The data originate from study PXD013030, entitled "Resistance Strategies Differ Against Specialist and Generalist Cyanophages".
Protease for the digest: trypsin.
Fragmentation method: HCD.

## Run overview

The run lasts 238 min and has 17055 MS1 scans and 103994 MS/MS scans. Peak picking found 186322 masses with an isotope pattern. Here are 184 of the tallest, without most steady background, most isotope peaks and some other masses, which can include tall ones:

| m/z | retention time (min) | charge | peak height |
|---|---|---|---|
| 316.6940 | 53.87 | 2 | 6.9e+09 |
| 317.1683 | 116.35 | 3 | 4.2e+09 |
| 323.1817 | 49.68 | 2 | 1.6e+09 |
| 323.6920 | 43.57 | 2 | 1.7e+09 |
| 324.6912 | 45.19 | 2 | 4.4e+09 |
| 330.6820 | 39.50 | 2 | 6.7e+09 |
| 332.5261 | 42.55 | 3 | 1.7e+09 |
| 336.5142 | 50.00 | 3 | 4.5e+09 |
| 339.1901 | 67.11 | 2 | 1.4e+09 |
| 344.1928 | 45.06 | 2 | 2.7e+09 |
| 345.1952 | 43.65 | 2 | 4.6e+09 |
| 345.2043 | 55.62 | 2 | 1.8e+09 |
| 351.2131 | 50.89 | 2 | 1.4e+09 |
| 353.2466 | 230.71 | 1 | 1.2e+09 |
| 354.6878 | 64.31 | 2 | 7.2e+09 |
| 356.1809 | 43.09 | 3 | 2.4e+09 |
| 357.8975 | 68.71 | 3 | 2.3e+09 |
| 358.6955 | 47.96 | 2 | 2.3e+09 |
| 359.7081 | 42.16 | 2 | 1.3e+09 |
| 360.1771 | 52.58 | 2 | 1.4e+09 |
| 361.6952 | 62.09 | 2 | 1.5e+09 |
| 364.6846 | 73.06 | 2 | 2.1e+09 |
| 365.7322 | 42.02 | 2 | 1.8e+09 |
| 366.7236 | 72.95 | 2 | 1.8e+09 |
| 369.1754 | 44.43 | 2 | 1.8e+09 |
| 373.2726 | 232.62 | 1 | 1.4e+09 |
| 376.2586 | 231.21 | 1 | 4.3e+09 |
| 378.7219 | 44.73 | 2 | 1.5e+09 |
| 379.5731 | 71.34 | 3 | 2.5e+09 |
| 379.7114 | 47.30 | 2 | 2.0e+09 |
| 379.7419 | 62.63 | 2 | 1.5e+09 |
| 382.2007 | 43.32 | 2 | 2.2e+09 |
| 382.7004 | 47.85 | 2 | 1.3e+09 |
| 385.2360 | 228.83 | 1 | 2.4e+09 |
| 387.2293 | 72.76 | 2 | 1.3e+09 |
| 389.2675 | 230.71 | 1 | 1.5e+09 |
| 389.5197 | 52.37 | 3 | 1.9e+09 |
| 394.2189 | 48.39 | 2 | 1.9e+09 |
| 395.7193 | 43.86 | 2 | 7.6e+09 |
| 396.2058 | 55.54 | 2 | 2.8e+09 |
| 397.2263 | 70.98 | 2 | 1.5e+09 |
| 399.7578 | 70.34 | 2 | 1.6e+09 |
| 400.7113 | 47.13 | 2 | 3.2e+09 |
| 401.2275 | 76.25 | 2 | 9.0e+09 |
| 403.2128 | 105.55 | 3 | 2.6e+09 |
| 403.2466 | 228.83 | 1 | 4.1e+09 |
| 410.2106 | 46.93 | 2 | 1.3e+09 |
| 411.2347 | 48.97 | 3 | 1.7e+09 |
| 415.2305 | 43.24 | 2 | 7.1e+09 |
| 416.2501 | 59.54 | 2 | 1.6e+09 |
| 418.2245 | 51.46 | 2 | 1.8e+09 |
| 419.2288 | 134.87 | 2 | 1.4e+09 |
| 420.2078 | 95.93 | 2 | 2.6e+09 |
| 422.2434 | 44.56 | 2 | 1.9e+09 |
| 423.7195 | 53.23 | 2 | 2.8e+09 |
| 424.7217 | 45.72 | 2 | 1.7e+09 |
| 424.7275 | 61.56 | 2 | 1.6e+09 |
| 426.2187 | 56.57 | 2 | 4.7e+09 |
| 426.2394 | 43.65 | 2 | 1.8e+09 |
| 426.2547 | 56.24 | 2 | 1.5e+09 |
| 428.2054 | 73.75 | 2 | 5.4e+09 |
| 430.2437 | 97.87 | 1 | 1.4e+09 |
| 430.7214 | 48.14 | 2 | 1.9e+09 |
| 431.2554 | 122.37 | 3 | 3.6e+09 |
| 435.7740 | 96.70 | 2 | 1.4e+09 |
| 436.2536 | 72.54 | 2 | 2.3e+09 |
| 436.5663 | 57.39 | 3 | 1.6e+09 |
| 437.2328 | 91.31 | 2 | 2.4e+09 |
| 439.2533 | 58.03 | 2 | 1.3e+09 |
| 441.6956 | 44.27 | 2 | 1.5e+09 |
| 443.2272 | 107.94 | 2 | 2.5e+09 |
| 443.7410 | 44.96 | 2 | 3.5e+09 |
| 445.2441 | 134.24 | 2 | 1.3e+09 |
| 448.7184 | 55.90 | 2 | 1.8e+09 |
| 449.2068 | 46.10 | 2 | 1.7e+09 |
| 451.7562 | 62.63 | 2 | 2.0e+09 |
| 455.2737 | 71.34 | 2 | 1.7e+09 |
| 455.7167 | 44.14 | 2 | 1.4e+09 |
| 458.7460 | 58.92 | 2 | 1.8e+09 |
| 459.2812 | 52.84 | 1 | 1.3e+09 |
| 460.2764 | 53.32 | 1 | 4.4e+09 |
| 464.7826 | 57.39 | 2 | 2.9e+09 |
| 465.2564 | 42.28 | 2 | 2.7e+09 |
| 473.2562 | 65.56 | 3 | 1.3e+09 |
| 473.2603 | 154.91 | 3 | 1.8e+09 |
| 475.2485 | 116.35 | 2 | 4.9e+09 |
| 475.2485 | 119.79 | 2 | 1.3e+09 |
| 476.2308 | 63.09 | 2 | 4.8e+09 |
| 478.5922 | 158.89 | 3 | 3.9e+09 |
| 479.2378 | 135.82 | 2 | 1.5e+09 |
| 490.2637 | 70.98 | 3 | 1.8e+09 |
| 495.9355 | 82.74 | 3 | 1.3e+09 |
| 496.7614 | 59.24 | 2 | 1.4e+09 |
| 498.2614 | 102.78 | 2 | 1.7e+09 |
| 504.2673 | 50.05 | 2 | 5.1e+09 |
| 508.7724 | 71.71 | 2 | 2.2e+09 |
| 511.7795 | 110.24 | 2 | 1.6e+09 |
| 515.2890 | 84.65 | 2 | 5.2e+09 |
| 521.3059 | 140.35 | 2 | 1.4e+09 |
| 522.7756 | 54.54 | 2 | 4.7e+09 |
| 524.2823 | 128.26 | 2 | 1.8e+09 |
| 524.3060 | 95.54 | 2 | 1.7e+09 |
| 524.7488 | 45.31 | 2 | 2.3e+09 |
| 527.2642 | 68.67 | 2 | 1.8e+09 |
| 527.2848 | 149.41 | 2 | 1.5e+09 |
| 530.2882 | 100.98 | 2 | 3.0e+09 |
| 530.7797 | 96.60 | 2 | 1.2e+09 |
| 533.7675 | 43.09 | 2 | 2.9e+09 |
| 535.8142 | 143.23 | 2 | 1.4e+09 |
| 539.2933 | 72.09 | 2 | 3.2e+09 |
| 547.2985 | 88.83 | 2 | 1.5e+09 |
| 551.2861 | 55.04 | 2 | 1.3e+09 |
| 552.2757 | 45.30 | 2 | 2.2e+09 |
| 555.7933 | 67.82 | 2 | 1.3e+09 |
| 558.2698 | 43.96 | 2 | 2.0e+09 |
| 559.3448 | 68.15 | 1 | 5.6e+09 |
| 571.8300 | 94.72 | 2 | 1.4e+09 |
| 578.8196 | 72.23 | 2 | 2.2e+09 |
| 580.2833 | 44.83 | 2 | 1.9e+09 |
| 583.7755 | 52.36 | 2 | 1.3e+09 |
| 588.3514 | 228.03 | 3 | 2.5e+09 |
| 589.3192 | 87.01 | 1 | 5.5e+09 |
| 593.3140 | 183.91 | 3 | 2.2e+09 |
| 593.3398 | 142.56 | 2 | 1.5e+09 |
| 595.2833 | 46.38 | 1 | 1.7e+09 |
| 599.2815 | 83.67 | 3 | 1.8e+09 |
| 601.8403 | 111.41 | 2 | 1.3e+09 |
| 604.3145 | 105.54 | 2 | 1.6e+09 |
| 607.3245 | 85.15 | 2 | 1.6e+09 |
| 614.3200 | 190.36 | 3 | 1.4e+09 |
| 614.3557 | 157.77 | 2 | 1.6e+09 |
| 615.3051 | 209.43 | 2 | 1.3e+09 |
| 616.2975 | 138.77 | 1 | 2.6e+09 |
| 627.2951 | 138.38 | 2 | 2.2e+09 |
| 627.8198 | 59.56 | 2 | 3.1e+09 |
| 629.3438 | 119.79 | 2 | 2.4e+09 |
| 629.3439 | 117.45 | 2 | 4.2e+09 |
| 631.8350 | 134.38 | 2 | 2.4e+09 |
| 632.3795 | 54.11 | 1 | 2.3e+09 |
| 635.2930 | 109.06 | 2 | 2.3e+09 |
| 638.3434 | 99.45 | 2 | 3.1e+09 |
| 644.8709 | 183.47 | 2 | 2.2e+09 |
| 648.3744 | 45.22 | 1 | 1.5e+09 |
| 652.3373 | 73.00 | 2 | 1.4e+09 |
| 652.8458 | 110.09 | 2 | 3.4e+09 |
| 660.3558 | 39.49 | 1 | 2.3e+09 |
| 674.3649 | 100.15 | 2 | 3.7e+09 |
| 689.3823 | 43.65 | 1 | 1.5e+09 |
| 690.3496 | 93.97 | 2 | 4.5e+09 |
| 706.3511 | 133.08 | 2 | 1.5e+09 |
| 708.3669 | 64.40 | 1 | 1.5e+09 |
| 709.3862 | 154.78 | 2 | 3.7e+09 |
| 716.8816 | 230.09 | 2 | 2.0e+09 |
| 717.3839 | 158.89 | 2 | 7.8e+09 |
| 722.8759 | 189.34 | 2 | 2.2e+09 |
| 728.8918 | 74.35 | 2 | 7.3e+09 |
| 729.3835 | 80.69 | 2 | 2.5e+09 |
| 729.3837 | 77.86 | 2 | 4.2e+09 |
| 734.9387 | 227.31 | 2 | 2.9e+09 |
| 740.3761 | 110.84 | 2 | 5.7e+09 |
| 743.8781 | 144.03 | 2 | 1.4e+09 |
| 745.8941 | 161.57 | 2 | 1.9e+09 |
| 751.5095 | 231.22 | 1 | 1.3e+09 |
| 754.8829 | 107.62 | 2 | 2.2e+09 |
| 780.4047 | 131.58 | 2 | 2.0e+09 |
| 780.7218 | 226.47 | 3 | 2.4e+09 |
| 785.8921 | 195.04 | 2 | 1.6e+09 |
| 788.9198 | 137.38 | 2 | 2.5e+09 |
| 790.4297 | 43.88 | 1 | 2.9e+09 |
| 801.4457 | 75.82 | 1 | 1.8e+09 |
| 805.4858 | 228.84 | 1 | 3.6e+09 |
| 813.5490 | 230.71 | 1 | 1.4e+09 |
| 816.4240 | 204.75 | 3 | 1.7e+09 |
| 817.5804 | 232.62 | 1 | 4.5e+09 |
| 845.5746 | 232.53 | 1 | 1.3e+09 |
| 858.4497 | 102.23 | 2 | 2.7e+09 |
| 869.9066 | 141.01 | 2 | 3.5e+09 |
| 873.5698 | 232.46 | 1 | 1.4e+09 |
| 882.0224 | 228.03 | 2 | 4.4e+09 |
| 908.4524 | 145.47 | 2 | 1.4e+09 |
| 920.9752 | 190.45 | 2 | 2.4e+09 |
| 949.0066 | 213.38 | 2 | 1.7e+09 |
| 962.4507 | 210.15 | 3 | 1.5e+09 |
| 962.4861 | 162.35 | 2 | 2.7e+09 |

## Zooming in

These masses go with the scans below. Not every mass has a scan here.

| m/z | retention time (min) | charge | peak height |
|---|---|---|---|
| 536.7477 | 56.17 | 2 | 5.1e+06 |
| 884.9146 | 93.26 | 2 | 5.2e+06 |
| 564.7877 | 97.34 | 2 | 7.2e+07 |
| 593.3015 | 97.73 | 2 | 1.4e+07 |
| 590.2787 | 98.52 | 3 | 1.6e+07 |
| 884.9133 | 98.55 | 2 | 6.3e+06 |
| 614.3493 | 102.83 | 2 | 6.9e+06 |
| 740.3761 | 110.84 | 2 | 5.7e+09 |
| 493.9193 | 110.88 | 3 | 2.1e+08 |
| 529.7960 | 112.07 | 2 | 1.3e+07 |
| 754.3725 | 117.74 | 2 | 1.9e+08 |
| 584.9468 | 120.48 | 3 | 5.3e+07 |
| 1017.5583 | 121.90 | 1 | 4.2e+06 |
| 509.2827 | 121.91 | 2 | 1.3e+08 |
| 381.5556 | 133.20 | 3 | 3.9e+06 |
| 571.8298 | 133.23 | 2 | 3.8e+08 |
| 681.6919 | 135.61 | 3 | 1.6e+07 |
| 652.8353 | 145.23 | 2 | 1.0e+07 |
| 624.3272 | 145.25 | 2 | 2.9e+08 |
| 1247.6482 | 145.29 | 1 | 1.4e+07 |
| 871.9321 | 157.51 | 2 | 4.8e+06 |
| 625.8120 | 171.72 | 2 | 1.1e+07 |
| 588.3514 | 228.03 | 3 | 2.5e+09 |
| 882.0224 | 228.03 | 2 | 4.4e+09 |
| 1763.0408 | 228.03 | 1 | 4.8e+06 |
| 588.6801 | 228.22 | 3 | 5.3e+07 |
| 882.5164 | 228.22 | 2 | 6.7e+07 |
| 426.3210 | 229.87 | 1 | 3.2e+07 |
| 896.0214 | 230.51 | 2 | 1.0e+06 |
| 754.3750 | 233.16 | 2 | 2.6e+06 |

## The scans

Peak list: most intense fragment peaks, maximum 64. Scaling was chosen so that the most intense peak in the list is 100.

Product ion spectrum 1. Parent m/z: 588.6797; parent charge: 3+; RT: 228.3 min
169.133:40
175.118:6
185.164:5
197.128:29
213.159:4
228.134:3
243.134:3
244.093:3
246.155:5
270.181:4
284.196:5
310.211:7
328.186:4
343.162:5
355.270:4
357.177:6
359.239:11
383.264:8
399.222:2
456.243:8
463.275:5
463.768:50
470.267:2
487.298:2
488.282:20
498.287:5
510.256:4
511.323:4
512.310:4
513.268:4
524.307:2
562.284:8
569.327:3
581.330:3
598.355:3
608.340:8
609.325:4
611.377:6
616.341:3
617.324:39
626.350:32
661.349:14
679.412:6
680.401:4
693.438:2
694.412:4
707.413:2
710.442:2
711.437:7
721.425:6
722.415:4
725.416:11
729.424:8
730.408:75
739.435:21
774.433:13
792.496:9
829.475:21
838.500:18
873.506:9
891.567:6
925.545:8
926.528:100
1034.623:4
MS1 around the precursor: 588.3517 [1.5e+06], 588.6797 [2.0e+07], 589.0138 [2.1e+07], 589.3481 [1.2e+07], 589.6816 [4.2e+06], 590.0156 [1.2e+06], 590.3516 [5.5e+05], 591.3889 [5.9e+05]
Putative peptide: IGLVQDLVPVLEQ(+0.98)IAR
Probability correct: 0.99
Next best: n/a
Annotated peaks: y8 = 926.528, y6 = 730.408, y8++ = 463.768, internal VP-CO = 169.133, y5 = 617.324, b6 = 626.350, internal VP = 197.128, b7 = 739.435, y7 = 829.475, y4 = 488.282, b8 = 838.500, y3 = 359.239, b4 = 383.264, internal LVQD = 456.243, b6-H2O = 608.340, a7 = 711.437, internal LVP = 310.211, internal QDL = 357.177, y1 = 175.118, b7-H2O = 721.425, internal VQD = 343.162, internal LV-CO = 185.164, y2 = 246.155, b3 = 284.196, b6-NH3 = 609.325, b5 = 511.323, internal GLV = 270.181, a4 = 355.270, internal DLV = 328.186, b10 = 1034.623, internal LV = 213.159, internal QD = 244.093, a6 = 598.355, internal VQ = 228.134, internal LE = 243.134, y4-H2O = 470.267

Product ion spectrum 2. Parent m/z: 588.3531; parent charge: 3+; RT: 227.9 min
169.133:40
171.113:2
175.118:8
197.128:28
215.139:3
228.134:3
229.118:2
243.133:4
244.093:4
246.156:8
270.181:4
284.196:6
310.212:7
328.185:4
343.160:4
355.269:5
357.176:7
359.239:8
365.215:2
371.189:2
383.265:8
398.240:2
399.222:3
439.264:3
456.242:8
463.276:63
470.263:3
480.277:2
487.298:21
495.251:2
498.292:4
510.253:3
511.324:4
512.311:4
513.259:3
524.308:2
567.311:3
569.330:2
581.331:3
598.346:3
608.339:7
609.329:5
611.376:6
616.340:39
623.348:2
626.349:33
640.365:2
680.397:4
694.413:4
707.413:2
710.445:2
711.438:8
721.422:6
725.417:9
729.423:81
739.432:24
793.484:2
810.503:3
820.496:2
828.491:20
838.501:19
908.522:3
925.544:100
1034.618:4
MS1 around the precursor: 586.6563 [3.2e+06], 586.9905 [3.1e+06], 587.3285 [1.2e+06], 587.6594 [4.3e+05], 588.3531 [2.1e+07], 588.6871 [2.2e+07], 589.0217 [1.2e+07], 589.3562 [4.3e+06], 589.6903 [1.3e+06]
Compared with scan 1, this peptide measures about 0.98 Da lighter. The peaks in common include scan 1's b5, b6, b7, b8, b10, y1, y2 and y3. Shifted by that mass: scan 1's y4 to 487.298, y5 to 616.340, y6 to 729.423, y7 to 828.491, y8 to 925.544.
Putative peptide: IGLVQDLVPVLEQIAR
Probability correct: 0.99
Next best: n/a
Annotated peaks: y8 = 925.544, y6 = 729.423, y8++ = 463.276, internal VP-CO = 169.133, y5 = 616.340, b6 = 626.349, internal VP = 197.128, b7 = 739.432, y4 = 487.298, y7 = 828.491, b8 = 838.501, y1 = 175.118, y2 = 246.156, y3 = 359.239, b4 = 383.265, internal LVQD = 456.242, a7 = 711.438, internal QDL = 357.176, b6-H2O = 608.339, internal LVP = 310.212, b3 = 284.196, b7-H2O = 721.422, b6-NH3 = 609.329, a4 = 355.269, internal VQD = 343.160, internal QD = 244.093, internal GLV = 270.181, internal DLV = 328.185, b5 = 511.324, b10 = 1034.618, internal LE = 243.133, internal PVLEQI = 680.397, internal PVLEQ = 567.311, internal VQ = 228.134, y8-NH3 = 908.522, internal VLEQ = 470.263, a8 = 810.503, internal LE-CO = 215.139, internal GLVQ = 398.240, b2 = 171.113, internal LEQ = 371.189, internal DL = 229.118, y6++ = 365.215, b8-H2O = 820.496

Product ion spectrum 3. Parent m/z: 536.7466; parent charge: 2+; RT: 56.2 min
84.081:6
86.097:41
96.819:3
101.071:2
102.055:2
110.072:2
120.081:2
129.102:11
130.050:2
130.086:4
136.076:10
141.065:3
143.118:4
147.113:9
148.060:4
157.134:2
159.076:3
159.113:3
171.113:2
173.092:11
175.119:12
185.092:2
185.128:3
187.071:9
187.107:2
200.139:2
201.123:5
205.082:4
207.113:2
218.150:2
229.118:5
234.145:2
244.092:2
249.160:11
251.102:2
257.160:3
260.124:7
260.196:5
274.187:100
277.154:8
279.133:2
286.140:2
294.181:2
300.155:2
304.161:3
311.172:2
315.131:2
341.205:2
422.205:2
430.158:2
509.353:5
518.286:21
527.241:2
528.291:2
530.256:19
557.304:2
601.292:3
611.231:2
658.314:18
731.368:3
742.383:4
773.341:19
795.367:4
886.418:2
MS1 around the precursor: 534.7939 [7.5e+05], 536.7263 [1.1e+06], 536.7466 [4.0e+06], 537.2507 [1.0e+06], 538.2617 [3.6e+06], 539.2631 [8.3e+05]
Putative peptide: ADIDGAPEER
Probability correct: 0.99
Next best: n/a
Annotated peaks: immonium L/I = 86.097, y4 = 530.256, y7 = 773.341, y6 = 658.314, y1 = 175.119, b2 = 187.071, y2 = 304.161, a2 = 159.076, y5 = 601.292, y8 = 886.418, immonium E = 102.055, internal IDG = 286.140, internal DGA = 244.092, b3 = 300.155

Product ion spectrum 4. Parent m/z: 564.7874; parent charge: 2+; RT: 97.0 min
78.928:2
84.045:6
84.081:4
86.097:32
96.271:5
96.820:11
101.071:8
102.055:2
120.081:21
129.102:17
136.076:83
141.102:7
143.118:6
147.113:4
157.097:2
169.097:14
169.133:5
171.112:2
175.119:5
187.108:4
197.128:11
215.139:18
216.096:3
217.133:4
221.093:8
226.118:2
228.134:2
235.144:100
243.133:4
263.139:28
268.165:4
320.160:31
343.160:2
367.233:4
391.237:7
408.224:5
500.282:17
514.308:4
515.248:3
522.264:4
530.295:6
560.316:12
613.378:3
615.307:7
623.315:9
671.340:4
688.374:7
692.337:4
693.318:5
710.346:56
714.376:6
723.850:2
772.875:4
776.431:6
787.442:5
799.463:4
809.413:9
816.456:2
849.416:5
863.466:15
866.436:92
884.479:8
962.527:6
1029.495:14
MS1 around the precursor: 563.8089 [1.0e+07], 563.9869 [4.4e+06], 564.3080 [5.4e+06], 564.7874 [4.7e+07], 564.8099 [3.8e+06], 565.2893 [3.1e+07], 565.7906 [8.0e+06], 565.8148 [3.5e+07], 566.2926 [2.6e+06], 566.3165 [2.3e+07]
Putative peptide: VYGVSTNNFK
Probability correct: 0.99
Next best: n/a
Annotated peaks: a2 = 235.144, y8 = 866.436, immonium Y = 136.076, y6 = 710.346, b3 = 320.160, b2 = 263.139, immonium F = 120.081, y1-H2O = 129.102, y9 = 1029.495, internal VS-H2O = 169.097, y5 = 623.315, y7 = 809.413, internal YG = 221.093, y3 = 408.224, y6-NH3 = 693.318, y8-NH3 = 849.416, y6-H2O = 692.337, y4 = 522.264, y1 = 147.113, internal VS = 187.108, immonium K-NH3 = 84.081, y9++ = 515.248, internal TN = 216.096, internal GV = 157.097

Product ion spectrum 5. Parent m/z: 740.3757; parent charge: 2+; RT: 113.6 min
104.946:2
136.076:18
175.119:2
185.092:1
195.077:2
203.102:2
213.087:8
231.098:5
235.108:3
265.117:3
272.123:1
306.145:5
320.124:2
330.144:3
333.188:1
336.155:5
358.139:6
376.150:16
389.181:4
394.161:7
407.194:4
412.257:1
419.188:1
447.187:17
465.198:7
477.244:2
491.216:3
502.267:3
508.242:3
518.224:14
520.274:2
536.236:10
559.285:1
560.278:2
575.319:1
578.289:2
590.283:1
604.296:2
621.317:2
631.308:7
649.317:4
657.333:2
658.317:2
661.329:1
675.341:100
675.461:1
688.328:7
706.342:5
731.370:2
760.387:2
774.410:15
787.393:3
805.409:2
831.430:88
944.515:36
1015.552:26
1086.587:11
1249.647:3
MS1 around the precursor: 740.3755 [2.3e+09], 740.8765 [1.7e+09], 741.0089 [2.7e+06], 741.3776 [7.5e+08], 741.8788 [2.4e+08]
Putative peptide: ETYAALGVPTGSASR
Probability correct: 0.99
Next best: n/a
Annotated peaks: y7 = 675.341, y9 = 831.430, y10 = 944.515, y11 = 1015.552, immonium Y = 136.076, b4-H2O = 447.187, b3-H2O = 376.150, y8 = 774.410, b5-H2O = 518.224, y12 = 1086.587, b5 = 536.236, b2-H2O = 213.087, b3 = 394.161, b4 = 465.198, b6-H2O = 631.308, b7-H2O = 688.328, b7 = 706.342, internal YAA = 306.145, b2 = 231.098, internal TYA = 336.155, internal TYAA = 407.194, b6 = 649.317, internal YA = 235.108, b8-H2O = 787.393, y13 = 1249.647, internal TY = 265.117, a5 = 508.242, y7-NH3 = 658.317, y7-H2O = 657.333, y6 = 578.289, precursor-H2O++ = 731.370, y1 = 175.119, y5 = 477.244, y6-H2O = 560.278, a2 = 203.102, b8 = 805.409, y3 = 333.188

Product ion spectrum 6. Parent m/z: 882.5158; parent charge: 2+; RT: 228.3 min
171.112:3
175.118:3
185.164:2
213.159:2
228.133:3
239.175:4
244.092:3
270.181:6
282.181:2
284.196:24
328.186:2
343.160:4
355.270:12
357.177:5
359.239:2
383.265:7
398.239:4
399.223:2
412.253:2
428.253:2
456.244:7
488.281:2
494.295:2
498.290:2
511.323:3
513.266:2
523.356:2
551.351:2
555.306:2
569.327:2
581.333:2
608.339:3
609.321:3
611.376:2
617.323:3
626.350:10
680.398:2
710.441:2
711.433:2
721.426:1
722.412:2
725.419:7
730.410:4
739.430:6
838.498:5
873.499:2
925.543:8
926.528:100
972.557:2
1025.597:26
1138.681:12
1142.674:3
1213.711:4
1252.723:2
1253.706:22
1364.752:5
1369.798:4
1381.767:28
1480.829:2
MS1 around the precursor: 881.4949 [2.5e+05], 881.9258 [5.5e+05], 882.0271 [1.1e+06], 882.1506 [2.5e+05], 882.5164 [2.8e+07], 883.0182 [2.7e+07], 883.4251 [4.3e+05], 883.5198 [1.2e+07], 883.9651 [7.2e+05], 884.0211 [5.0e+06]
Same neutral mass as scan 1, in a different charge state and at about the same time. The peaks in common include that scan's b7, b8, y1, y3, y4, y5, y6 and y8.
Putative peptide: IGLVQDLVPVLEQ(+0.98)IAR
Probability correct: 0.99
Next best: n/a
Annotated peaks: y8 = 926.528, y12 = 1381.767, y9 = 1025.597, b3 = 284.196, y11 = 1253.706, y10 = 1138.681, a4 = 355.270, b6 = 626.350, b4 = 383.265, internal LVQD = 456.244, b7 = 739.430, internal GLV = 270.181, b8 = 838.498, internal QDL = 357.177, internal GLVQ = 398.239, y6 = 730.410, internal VQD = 343.160, b6-H2O = 608.339, internal VQ = 228.133, b2 = 171.112, b6-NH3 = 609.321, b5 = 511.323, y5 = 617.323, internal QD = 244.092, y1 = 175.118, y13 = 1480.829, a7 = 711.433, y4 = 488.281, internal LV-CO = 185.164, b7-NH3 = 722.412, internal DLV = 328.186, b5-NH3 = 494.295, y3 = 359.239, internal LV = 213.159, b7-H2O = 721.426

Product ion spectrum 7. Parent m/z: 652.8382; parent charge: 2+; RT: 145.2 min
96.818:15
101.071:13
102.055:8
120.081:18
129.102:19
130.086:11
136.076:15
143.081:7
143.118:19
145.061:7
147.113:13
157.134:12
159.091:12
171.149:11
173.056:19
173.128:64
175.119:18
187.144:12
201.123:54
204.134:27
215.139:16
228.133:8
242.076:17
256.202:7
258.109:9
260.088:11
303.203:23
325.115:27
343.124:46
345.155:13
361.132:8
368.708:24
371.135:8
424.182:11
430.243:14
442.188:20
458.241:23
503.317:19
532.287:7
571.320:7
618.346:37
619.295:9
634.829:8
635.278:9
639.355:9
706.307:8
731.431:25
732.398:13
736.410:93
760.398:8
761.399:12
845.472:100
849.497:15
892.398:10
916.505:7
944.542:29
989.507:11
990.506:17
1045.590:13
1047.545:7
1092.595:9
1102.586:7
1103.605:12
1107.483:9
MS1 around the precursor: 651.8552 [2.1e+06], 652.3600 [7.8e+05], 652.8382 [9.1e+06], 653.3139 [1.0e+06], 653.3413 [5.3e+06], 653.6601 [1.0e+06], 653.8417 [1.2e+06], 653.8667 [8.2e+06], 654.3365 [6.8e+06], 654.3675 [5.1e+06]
Putative peptide: none found

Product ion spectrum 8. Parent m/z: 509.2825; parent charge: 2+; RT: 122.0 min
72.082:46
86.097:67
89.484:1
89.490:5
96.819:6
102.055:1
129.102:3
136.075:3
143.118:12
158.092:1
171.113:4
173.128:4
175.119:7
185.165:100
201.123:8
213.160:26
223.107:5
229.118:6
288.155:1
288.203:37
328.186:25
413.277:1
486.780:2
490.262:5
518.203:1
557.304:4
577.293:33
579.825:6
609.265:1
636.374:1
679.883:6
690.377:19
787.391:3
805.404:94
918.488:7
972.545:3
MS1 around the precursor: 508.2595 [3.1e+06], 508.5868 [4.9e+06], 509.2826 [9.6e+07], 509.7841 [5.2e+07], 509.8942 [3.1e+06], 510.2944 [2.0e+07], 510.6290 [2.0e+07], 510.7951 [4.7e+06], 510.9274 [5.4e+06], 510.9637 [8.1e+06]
Putative peptide: VIDISSDLR
Probability correct: 0.99
Next best: n/a
Annotated peaks: a2 = 185.165, y7 = 805.404, immonium L/I = 86.097, immonium V = 72.082, y2 = 288.203, y5 = 577.293, b2 = 213.160, b3 = 328.186, y6 = 690.377, internal IS = 201.123, y8 = 918.488, y1 = 175.119, internal ID = 229.118, y4 = 490.262, internal IS-CO = 173.128, y7-H2O = 787.391, internal ISS = 288.155, y1-NH3 = 158.092

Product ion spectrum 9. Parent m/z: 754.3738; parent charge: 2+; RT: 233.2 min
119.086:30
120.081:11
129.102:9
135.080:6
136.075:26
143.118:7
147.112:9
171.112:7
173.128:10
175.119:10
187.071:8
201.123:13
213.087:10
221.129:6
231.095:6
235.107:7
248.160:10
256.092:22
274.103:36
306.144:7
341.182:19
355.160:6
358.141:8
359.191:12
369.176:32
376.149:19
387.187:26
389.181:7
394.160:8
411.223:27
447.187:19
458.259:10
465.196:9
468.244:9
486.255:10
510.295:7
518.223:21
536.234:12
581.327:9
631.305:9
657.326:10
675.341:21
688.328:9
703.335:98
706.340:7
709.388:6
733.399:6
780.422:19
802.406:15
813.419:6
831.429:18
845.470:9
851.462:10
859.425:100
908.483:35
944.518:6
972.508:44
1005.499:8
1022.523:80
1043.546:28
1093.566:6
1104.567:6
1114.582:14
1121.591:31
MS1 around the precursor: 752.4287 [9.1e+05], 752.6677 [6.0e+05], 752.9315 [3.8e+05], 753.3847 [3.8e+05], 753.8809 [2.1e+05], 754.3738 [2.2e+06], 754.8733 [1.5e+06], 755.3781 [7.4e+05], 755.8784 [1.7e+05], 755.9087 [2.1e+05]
Putative peptide: ETYAALGVPTGS(+27.99)ASR
Probability correct: 0.35
Next best: ETYAALGVPTGSAS(+27.99)R - 0.35; ETYAALGVPT(+27.99)GSASR - 0.20
Same sequence; the site is what is uncertain.
Annotated peaks, taking the likeliest candidate: y9 = 859.425, y7 = 703.335, y10 = 972.508, internal TGS(+27.99) = 274.103, y11 = 1043.546, immonium Y = 136.075, internal TGS(+27.99)-H2O = 256.092, b5-H2O = 518.223, b3-H2O = 376.149, b4-H2O = 447.187, y8 = 802.406, y12 = 1114.582, b5 = 536.234, b2-H2O = 213.087, y1 = 175.119, b6-H2O = 631.305, b4 = 465.196, b7-H2O = 688.328, b3 = 394.160, internal S(+27.99)A = 187.071, internal LG-CO = 143.118, internal YAA = 306.144, internal LG = 171.112, b7 = 706.340, internal YA = 235.107, b2 = 231.095

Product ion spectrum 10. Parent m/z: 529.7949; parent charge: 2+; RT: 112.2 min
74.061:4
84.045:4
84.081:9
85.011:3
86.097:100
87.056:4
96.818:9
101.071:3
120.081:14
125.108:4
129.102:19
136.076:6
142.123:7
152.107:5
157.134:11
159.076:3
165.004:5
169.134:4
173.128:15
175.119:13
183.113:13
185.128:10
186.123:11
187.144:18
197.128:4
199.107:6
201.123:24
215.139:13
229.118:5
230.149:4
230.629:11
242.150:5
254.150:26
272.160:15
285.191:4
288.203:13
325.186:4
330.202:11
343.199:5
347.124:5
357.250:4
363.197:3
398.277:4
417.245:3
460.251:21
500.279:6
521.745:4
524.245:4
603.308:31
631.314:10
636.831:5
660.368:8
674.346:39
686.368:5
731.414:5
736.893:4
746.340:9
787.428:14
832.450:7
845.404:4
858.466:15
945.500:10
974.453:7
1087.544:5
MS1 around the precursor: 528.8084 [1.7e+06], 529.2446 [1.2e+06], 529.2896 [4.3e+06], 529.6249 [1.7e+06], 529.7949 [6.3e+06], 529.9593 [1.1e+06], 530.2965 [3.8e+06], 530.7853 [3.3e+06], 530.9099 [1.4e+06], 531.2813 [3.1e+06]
Putative peptide: LSALAGELER
Probability correct: 0.99
Next best: n/a
Annotated peaks: immonium L/I = 86.097, y6 = 674.346, y5 = 603.308, b3-H2O = 254.150, b2 = 201.123, y8 = 858.466, b3 = 272.160, a2 = 173.128, y7 = 787.428, y1 = 175.119, b2-H2O = 183.113, internal AL-CO = 157.134, internal AL = 185.128, y9 = 945.500, internal SALA = 343.199, internal LAG = 242.150, immonium E-H2O = 84.045, internal SA = 159.076, y3 = 417.245

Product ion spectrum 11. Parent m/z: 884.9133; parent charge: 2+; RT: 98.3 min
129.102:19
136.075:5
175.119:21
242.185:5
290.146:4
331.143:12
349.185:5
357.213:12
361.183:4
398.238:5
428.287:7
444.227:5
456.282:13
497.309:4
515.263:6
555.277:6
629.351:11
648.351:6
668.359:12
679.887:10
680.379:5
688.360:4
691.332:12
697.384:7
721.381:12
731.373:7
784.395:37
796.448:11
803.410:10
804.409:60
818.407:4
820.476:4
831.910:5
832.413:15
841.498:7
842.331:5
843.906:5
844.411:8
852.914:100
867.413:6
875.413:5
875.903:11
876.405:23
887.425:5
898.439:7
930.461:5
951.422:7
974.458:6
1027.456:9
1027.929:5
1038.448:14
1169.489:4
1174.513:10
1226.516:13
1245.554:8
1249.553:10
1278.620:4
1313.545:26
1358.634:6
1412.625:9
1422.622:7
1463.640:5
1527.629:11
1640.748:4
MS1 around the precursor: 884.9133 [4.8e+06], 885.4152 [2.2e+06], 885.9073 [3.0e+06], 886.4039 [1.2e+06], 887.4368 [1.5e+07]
Putative peptide: KLDVSGMSGNTM(+15.99)EIDR
Probability correct: 0.99
Next best: n/a
Annotated peaks: precursor-CH4SO++ = 852.914, y12 = 1313.545, precursor-NH3++ = 876.405, y1 = 175.119, y9 = 1038.448, b4 = 456.282, y11 = 1226.516, b3 = 357.213, y14 = 1527.629, precursor-H2O++ = 875.903, y12-CH4SO = 1249.553, y13 = 1412.625, b7 = 731.373, a4 = 428.287, y8 = 951.422, y9-CH4SO = 974.458, y14-CH4SO = 1463.640, y8-CH4SO = 887.425, b2 = 242.185, b9 = 875.413, b8 = 818.407, y2 = 290.146, y10 = 1169.489, y15 = 1640.748

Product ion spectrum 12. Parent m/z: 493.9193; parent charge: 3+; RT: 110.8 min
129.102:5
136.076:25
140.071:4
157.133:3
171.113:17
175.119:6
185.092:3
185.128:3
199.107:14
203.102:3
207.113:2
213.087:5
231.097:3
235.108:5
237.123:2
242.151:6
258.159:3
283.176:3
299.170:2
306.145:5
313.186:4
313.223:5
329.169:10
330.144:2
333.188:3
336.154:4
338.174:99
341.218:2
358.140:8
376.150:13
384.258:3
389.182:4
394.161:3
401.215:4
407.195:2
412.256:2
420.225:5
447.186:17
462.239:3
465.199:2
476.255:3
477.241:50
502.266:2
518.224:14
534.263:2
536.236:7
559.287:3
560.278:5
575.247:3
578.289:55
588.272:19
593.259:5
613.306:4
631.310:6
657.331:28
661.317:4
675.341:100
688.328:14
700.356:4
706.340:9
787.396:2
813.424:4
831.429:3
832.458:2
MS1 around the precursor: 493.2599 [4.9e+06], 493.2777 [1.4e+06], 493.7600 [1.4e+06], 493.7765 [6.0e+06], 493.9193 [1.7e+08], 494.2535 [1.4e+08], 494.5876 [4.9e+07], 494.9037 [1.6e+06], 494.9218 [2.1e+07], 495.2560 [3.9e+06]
The same neutral mass as scan 5, at another charge, but 3 min earlier. The peaks in common include that scan's b5, b7, y1, y3, y5, y6, y7 and y9.
Putative peptide: ETYAALGVPTGSASR
Probability correct: 0.99
Next best: n/a
Annotated peaks: y7 = 675.341, y7++ = 338.174, y6 = 578.289, y5 = 477.241, y7-H2O = 657.331, immonium Y = 136.076, b4-H2O = 447.186, internal LG = 171.113, internal PT = 199.107, b7-H2O = 688.328, b5-H2O = 518.224, b3-H2O = 376.150, y7-H2O++ = 329.169, b7 = 706.340, b5 = 536.236, b6-H2O = 631.310, internal ALG = 242.151, y1 = 175.119, internal YAA = 306.145, b2-H2O = 213.087, y6-H2O = 560.278, internal YA = 235.108, y9-H2O = 813.424, internal AALG = 313.186, internal TYA = 336.154, y3 = 333.188, b2 = 231.097, internal AL = 185.128, y9 = 831.429, a2 = 203.102, internal AL-CO = 157.133, b3 = 394.161, internal YA-CO = 207.113, internal ALGV = 341.218, internal TYAA = 407.195, b4 = 465.199, b8-H2O = 787.396

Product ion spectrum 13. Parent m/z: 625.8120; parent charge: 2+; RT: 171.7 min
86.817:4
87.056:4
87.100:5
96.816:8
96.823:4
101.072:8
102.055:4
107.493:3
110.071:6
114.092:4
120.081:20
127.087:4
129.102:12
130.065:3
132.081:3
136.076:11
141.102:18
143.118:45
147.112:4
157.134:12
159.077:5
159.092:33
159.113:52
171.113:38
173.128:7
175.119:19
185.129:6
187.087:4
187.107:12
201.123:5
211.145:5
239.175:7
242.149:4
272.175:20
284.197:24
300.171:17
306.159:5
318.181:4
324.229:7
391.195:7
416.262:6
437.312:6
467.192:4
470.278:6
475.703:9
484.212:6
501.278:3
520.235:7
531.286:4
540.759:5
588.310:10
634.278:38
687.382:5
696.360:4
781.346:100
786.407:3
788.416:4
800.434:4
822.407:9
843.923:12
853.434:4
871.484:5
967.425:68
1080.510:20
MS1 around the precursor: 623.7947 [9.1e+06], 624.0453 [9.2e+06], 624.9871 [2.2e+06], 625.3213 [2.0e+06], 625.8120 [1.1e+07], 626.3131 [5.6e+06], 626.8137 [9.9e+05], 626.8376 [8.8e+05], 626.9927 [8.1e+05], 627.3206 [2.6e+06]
Putative peptide: GILWFNESER
Probability correct: 0.99
Next best: n/a
Annotated peaks: y6 = 781.346, y7 = 967.425, a2 = 143.118, y5 = 634.278, b2 = 171.113, immonium W = 159.092, b3 = 284.197, immonium F = 120.081, internal LW-CO = 272.175, y8 = 1080.510, y1 = 175.119, internal LW = 300.171, y7-NH3++ = 475.703, y4 = 520.235, y3 = 391.195, b4 = 470.278, y7++ = 484.212, y8++ = 540.759, immonium N = 87.056, immonium E = 102.055

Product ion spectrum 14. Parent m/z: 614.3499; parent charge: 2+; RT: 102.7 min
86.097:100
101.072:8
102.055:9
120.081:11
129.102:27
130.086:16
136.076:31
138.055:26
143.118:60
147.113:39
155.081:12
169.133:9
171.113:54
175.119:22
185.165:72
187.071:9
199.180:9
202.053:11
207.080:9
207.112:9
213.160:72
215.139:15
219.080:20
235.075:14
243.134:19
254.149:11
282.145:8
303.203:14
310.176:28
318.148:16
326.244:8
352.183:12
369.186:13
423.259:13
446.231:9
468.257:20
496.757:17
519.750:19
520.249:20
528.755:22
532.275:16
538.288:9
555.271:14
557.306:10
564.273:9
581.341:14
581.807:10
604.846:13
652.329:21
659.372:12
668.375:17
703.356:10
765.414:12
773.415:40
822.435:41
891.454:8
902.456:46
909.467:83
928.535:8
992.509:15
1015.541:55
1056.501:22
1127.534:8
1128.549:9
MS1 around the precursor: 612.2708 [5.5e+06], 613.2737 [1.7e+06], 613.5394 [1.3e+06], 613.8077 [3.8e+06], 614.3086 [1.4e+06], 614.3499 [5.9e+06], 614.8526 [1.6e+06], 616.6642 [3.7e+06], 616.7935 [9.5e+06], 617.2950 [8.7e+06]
Putative peptide: VLLENGEAVGVK
Probability correct: 0.99
Next best: n/a
Annotated peaks: immonium L/I = 86.097, b2 = 213.160, a2 = 185.165, y10 = 1015.541, y9 = 902.456, y8 = 773.415, y1 = 147.113, y1-H2O = 129.102, y1-NH3 = 130.086, y3 = 303.203, y7 = 659.372, immonium E = 102.055, b3 = 326.244
Likely interfering peptide: VAM(+15.99)SGLNDLYK, 2+, precursor 613.81. Ions: b2 = 171.113, y2 = 310.176, b3 = 318.148, y3 = 423.259, y4 = 538.288, y5 = 652.329, y6 = 765.414, y7 = 822.435, y8 = 909.467, y9 = 1056.501, y10 = 1127.534

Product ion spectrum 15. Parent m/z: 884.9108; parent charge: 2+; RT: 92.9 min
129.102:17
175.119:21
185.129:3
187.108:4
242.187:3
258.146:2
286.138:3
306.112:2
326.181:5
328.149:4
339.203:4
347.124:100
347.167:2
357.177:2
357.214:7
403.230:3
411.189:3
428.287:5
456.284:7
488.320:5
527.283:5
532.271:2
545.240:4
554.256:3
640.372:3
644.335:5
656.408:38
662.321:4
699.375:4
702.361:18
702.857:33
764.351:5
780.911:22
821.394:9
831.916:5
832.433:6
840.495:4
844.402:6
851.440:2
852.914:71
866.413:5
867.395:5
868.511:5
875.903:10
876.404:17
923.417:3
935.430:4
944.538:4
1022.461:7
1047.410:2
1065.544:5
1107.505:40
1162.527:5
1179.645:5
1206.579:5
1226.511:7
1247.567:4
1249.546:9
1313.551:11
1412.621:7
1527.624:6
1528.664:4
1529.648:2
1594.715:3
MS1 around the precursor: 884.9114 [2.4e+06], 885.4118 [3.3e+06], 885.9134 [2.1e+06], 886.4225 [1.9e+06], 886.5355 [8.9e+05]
The same precursor as scan 11, but 5 min earlier. A modification may sit on another residue here, which would move the fragments between the two sites. The peaks in common include scan 11's b2, b3, b4, y1, y11, y12, y13 and y14.
Putative peptide: KLDVSGM(+15.99)SGNTMEIDR
Probability correct: 0.99
Next best: n/a
Annotated peaks: precursor-CH4SO++ = 852.914, y1 = 175.119, precursor-NH3++ = 876.404, y12 = 1313.551, precursor-H2O++ = 875.903, y12-CH4SO = 1249.546, b4 = 456.284, y13 = 1412.621, b3 = 357.214, y9 = 1022.461, y11 = 1226.511, y14 = 1527.624, a4 = 428.287, y6 = 764.351, b11-NH3++ = 545.240, y8 = 935.430, b3-H2O = 339.203, b2 = 242.187, b15 = 1594.715, y3 = 403.230, y4 = 532.271

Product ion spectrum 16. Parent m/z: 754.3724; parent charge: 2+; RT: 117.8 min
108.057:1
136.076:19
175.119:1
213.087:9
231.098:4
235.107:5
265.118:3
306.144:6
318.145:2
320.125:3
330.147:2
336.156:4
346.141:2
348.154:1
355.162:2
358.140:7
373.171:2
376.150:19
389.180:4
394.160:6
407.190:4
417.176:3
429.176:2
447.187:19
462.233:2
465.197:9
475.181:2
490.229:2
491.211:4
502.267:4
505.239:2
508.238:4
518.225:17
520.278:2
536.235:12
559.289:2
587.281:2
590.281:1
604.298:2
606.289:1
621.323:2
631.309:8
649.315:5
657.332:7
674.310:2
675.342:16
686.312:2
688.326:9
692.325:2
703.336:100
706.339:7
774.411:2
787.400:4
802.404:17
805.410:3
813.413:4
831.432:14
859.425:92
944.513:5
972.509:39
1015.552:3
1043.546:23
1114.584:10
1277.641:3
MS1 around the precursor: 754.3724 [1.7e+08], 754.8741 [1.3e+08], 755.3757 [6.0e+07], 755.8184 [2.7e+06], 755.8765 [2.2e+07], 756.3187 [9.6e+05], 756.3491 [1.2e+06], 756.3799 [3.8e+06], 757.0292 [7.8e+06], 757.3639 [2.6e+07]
Putative peptide: ETYAALGVPTGSAS(+27.99)R
Probability correct: 0.40
Next best: ETYAALGVPTGS(+27.99)ASR - 0.40
Same sequence; the site is what is uncertain.
Annotated peaks, taking the likeliest candidate: y7 = 703.336, y9 = 859.425, y10 = 972.509, y11 = 1043.546, b4-H2O = 447.187, b3-H2O = 376.150, immonium Y = 136.076, b5-H2O = 518.225, y8 = 802.404, b5 = 536.235, y12 = 1114.584, b2-H2O = 213.087, b4 = 465.197, b7-H2O = 688.326, b6-H2O = 631.309, b7 = 706.339, internal YAA = 306.144, b3 = 394.160, internal YA = 235.107, b6 = 649.315, a5 = 508.238, b2 = 231.098, internal TYA = 336.156, b8-H2O = 787.400, internal TYAA = 407.190, b8 = 805.410, internal TY = 265.118, y13 = 1277.641, y7-NH3 = 686.312, y5 = 505.239, a6 = 621.323, internal TYA-H2O = 318.145, y1 = 175.119, y6 = 606.289

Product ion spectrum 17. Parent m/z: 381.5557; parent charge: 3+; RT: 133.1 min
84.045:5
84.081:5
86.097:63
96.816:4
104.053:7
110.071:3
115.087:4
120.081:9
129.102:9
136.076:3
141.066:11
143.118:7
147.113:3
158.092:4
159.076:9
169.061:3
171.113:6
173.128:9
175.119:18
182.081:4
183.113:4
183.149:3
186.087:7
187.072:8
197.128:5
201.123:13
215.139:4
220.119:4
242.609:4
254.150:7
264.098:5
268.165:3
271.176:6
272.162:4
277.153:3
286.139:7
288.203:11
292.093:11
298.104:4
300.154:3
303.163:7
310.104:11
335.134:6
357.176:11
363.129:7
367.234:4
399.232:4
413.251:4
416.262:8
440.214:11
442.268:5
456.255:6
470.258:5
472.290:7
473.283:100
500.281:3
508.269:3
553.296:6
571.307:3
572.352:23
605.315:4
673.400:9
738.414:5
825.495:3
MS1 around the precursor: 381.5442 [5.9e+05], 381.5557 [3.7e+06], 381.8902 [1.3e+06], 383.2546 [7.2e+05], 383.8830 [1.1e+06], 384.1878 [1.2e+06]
Putative peptide: ADLGLTVGQIR
Probability correct: 0.99
Next best: n/a
Annotated peaks: y4 = 473.283, immonium L/I = 86.097, y5 = 572.352, y1 = 175.119, internal TV = 201.123, b4 = 357.176, y2 = 288.203, y6 = 673.400, a2 = 159.076, internal TV-CO = 173.128, b2 = 187.072, y3 = 416.262, internal GQ = 186.087, internal LG-CO = 143.118, internal DLG = 286.139, y4-NH3 = 456.255, y2-NH3 = 271.176, internal LG = 171.113, b6-H2O = 553.296, b5 = 470.258, immonium Q-NH3 = 84.045, internal LT-H2O = 197.128, a5 = 442.268, y3-NH3 = 399.232, a3 = 272.162, y1-NH3 = 158.092, internal LT = 215.139, y8-H2O++ = 413.251, internal TV-H2O = 183.113, b6 = 571.307, b2-H2O = 169.061, b3 = 300.154, y8-H2O = 825.495

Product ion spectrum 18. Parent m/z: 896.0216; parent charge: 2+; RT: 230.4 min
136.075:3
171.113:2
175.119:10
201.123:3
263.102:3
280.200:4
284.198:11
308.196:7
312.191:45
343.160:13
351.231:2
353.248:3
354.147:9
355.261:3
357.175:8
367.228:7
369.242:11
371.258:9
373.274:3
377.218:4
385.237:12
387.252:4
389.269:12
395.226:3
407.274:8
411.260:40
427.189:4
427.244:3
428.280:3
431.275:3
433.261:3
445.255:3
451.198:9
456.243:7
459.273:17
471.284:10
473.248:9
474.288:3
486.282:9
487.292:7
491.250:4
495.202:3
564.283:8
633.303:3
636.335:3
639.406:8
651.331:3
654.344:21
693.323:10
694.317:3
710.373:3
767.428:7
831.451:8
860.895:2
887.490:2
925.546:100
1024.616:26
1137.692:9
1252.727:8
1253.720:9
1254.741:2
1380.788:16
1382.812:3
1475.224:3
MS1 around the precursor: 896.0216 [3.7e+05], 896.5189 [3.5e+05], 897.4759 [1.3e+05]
Against scan 2, the neutral mass is about 27.99 Da heavier. Shared peaks include that scan's y1, y4 and y8. Shifted by that mass: scan 2's b3 to 312.191, b4 to 411.260, b6 to 654.344, b7 to 767.428.
Putative peptide: (+27.99)-IGLVQDLVPVLEQIAR
Probability correct: 0.90
Next best: n/a
Annotated peaks: y8 = 925.546, b3 = 312.191, b4 = 411.260, y9 = 1024.616, b6 = 654.344, y12 = 1380.788, internal VQD = 343.160, a3 = 284.198, y1 = 175.119, y11 13C = 1253.720, y10 = 1137.692, internal QDL = 357.175, y11 = 1252.727, b7 = 767.428, y4 = 487.292, internal LVQD = 456.243, b6-H2O = 636.335, a2 = 171.113

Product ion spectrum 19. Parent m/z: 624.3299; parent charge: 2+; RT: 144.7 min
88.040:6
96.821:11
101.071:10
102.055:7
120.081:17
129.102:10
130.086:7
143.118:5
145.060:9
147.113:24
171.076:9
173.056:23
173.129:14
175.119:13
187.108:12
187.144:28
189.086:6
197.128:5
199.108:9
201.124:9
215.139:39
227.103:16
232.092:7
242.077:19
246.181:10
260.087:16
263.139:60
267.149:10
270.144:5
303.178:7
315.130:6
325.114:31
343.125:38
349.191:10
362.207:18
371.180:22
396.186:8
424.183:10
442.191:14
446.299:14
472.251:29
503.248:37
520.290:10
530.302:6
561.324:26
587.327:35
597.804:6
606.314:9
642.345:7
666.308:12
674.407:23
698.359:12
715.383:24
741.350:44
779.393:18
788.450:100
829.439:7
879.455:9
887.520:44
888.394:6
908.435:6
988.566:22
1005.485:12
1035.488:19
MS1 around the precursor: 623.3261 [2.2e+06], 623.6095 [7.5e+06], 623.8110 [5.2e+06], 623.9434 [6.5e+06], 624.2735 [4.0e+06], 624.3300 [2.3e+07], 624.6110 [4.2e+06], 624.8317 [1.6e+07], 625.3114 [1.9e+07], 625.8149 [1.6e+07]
Putative peptide: DGSTVNLDSLVK
Probability correct: 0.99
Next best: n/a
Annotated peaks: y7 = 788.450, y8 = 887.520, b4-H2O = 343.125, y5 = 561.324, y1 = 147.113, y6 = 674.407, b2 = 173.056, y9 = 988.566, b3-H2O = 242.077, b3 = 260.087, y4 = 446.299, b5-H2O = 442.191, y2 = 246.181, y1-H2O = 129.102, a2 = 145.060, y1-NH3 = 130.086, a3 = 232.092, a1 = 88.040
Likely interfering peptide: TIFFPGDPAER, 2+, precursor 625.31. Ions: y1 = 175.119, b2 = 215.139, b3 = 362.207, y4 = 472.251, y7 = 741.350, y9 = 1035.488

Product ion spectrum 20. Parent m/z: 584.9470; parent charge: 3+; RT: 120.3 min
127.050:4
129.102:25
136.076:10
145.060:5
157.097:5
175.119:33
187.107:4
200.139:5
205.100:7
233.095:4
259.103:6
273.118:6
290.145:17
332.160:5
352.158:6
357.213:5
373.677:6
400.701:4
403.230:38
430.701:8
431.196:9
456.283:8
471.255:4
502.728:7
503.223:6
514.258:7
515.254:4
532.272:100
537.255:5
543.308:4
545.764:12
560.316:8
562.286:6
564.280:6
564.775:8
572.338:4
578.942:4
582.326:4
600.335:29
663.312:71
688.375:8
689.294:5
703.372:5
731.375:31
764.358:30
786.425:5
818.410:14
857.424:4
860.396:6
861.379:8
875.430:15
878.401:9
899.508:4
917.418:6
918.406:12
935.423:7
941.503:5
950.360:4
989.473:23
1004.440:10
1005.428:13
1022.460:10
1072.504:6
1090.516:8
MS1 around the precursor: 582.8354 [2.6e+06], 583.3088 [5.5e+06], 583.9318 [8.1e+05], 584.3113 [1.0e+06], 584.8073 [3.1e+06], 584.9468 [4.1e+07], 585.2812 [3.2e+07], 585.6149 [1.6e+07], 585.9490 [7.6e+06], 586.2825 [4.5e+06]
Compared with scan 15, the neutral mass is about 15.99 Da lighter. Recurring here: scan 15's b3, b4, y1, y3, y4, y6, y8 and y9.
Putative peptide: KLDVSGMSGNTMEIDR
Probability correct: 0.99
Next best: n/a
Annotated peaks: y4 = 532.272, y5 = 663.312, y3 = 403.230, y1 = 175.119, b7 = 731.375, y6 = 764.358, b6 = 600.335, b10 = 989.473, y2 = 290.145, b9 = 875.430, b8 = 818.410, y9-NH3 = 1005.428, b11++ = 545.764, y8-NH3 = 918.406, y9 = 1022.460, y9-H2O = 1004.440, y7 = 878.401, y7-NH3++ = 431.196, b11 = 1090.516, b4 = 456.283, y7-H2O++ = 430.701, y7-NH3 = 861.379, y8 = 935.423, y9-H2O++ = 502.728, y4-H2O = 514.258, internal TM-CO = 205.100, y2-NH3 = 273.118, internal SGN = 259.103, y9-NH3++ = 503.223, y8-H2O = 917.418, b11-H2O = 1072.504, y6-H2O++ = 373.677, y7-H2O = 860.396, internal SG = 145.060, b11-NH3++ = 537.255, b3 = 357.213, y5++ = 332.160, precursor-H2O+++ = 578.942, internal TM = 233.095, a6 = 572.338, b6-H2O = 582.326, internal VS = 187.107, b9-H2O = 857.424, b8-H2O++ = 400.701, b5 = 543.308, internal SG-H2O = 127.050

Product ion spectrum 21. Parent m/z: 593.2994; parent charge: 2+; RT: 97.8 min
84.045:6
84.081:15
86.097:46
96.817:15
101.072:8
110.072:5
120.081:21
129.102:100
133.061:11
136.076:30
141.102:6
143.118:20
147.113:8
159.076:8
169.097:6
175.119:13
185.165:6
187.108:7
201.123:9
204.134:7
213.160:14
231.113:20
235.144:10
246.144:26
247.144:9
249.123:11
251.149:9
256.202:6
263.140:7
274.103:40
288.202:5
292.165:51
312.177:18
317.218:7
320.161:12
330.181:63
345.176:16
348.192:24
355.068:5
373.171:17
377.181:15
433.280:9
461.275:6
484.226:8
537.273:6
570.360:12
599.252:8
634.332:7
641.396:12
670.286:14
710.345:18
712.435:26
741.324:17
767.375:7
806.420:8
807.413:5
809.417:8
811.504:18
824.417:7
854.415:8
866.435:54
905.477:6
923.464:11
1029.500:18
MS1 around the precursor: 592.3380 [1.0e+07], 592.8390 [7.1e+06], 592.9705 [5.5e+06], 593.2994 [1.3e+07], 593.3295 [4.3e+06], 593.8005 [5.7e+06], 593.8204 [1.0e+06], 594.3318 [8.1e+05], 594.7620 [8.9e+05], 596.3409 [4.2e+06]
Against scan 4, the neutral mass is about 57.02 Da heavier. The peaks in common include that scan's y1, y6, y7, y8 and y9. Moved by the same mass: scan 4's b2 to 320.161, b3 to 377.181.
Putative peptide: (+57.02)-VYGVSTNNFK
Probability correct: 0.80
Next best: n/a
Annotated peaks: a1 = 129.102, y8 = 866.435, a2 = 292.165, immonium Y = 136.076, immonium F = 120.081, y6 = 710.345, y9 = 1029.500, internal GVST = 345.176, immonium K-NH3 = 84.081, b3 = 377.181, b2 = 320.161, y7 = 809.417, y1 = 147.113

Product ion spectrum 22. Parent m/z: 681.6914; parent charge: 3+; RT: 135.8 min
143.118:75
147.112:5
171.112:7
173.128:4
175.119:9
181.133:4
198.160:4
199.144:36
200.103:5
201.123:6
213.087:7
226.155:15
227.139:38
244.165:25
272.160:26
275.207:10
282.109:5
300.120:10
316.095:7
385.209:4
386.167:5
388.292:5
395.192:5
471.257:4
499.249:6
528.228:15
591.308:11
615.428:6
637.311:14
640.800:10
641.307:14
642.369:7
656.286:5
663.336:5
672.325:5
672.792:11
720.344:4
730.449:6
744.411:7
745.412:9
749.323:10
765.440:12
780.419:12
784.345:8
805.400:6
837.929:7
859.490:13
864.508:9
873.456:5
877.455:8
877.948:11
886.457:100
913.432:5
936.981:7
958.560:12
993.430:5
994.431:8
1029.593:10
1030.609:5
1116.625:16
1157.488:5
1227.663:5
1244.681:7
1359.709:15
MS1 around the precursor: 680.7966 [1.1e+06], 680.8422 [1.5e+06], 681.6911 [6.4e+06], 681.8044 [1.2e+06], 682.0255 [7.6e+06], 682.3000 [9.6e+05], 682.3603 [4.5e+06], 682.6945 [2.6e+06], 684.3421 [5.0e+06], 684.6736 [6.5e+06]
Putative peptide: none found

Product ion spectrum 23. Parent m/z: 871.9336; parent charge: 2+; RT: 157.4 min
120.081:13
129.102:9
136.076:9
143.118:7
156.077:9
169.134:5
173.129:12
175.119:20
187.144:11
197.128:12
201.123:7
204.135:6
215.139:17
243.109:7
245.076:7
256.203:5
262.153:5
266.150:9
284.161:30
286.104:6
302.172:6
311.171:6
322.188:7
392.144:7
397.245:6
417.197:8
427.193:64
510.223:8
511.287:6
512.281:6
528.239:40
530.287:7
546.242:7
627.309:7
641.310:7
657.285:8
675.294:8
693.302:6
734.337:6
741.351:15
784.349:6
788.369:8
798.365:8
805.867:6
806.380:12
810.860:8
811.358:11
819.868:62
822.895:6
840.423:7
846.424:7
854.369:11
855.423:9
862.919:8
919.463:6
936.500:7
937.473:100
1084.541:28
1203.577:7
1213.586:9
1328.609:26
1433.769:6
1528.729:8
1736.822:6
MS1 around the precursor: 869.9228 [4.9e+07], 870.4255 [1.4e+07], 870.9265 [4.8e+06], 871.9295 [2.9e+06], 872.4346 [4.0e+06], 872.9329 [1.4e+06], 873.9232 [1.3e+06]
Putative peptide: ITSIDEFPVNVTPSSH
Probability correct: 0.99
Next best: n/a
Annotated peaks: y9 = 937.473, y4 = 427.193, y5 = 528.239, b3-H2O = 284.161, y10 = 1084.541, y12 = 1328.609, b2 = 215.139, y7 = 741.351, immonium F = 120.081, internal SI-CO = 173.129, b2-H2O = 197.128, a2 = 187.144, y11 = 1213.586, y1 = 156.077, precursor-H2O++ = 862.919, internal TSID = 417.197, y14 = 1528.729, internal SI = 201.123, internal DEF = 392.144, b6-H2O = 641.310, internal DE = 245.076, b5 = 530.287, y8 = 840.423, y2 = 243.109, y6 = 627.309, internal PVN = 311.171, b4-H2O = 397.245, internal PVNVT = 511.287, b3 = 302.172, y9-H2O = 919.463

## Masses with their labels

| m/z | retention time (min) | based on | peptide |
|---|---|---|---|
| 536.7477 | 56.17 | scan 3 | ADIDGAPEER |
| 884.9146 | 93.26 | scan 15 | KLDVSGM(+15.99)SGNTMEIDR |
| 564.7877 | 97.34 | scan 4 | VYGVSTNNFK |
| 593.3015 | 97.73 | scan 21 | (+57.02)-VYGVSTNNFK (uncertain) |
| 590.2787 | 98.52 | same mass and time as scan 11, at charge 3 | KLDVSGMSGNTM(+15.99)EIDR |
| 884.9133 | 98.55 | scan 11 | KLDVSGMSGNTM(+15.99)EIDR |
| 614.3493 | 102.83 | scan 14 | VLLENGEAVGVK |
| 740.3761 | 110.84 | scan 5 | ETYAALGVPTGSASR |
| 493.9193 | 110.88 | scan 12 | ETYAALGVPTGSASR |
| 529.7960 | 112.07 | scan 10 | LSALAGELER |
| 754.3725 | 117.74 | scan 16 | ETYAALGVPTGSAS(+27.99)R (site uncertain) |
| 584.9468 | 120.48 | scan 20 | KLDVSGMSGNTMEIDR |
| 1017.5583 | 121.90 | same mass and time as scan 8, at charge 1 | VIDISSDLR |
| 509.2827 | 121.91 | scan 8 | VIDISSDLR |
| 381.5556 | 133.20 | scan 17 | ADLGLTVGQIR |
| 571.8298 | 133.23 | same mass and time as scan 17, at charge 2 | ADLGLTVGQIR |
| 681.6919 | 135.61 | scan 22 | no label |
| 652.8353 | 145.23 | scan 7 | no label |
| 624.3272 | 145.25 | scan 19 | DGSTVNLDSLVK |
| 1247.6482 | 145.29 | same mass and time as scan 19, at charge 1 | DGSTVNLDSLVK |
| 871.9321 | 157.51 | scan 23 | ITSIDEFPVNVTPSSH |
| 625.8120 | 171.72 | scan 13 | GILWFNESER |
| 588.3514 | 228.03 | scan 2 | IGLVQDLVPVLEQIAR |
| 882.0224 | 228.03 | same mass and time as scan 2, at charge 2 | IGLVQDLVPVLEQIAR |
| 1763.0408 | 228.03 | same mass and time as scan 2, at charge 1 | IGLVQDLVPVLEQIAR |
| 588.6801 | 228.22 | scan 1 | IGLVQDLVPVLEQ(+0.98)IAR |
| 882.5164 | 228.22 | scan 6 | IGLVQDLVPVLEQ(+0.98)IAR |
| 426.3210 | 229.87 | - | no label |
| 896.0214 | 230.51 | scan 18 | (+27.99)-IGLVQDLVPVLEQIAR |
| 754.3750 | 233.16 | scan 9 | ETYAALGVPTGS(+27.99)ASR (site uncertain) |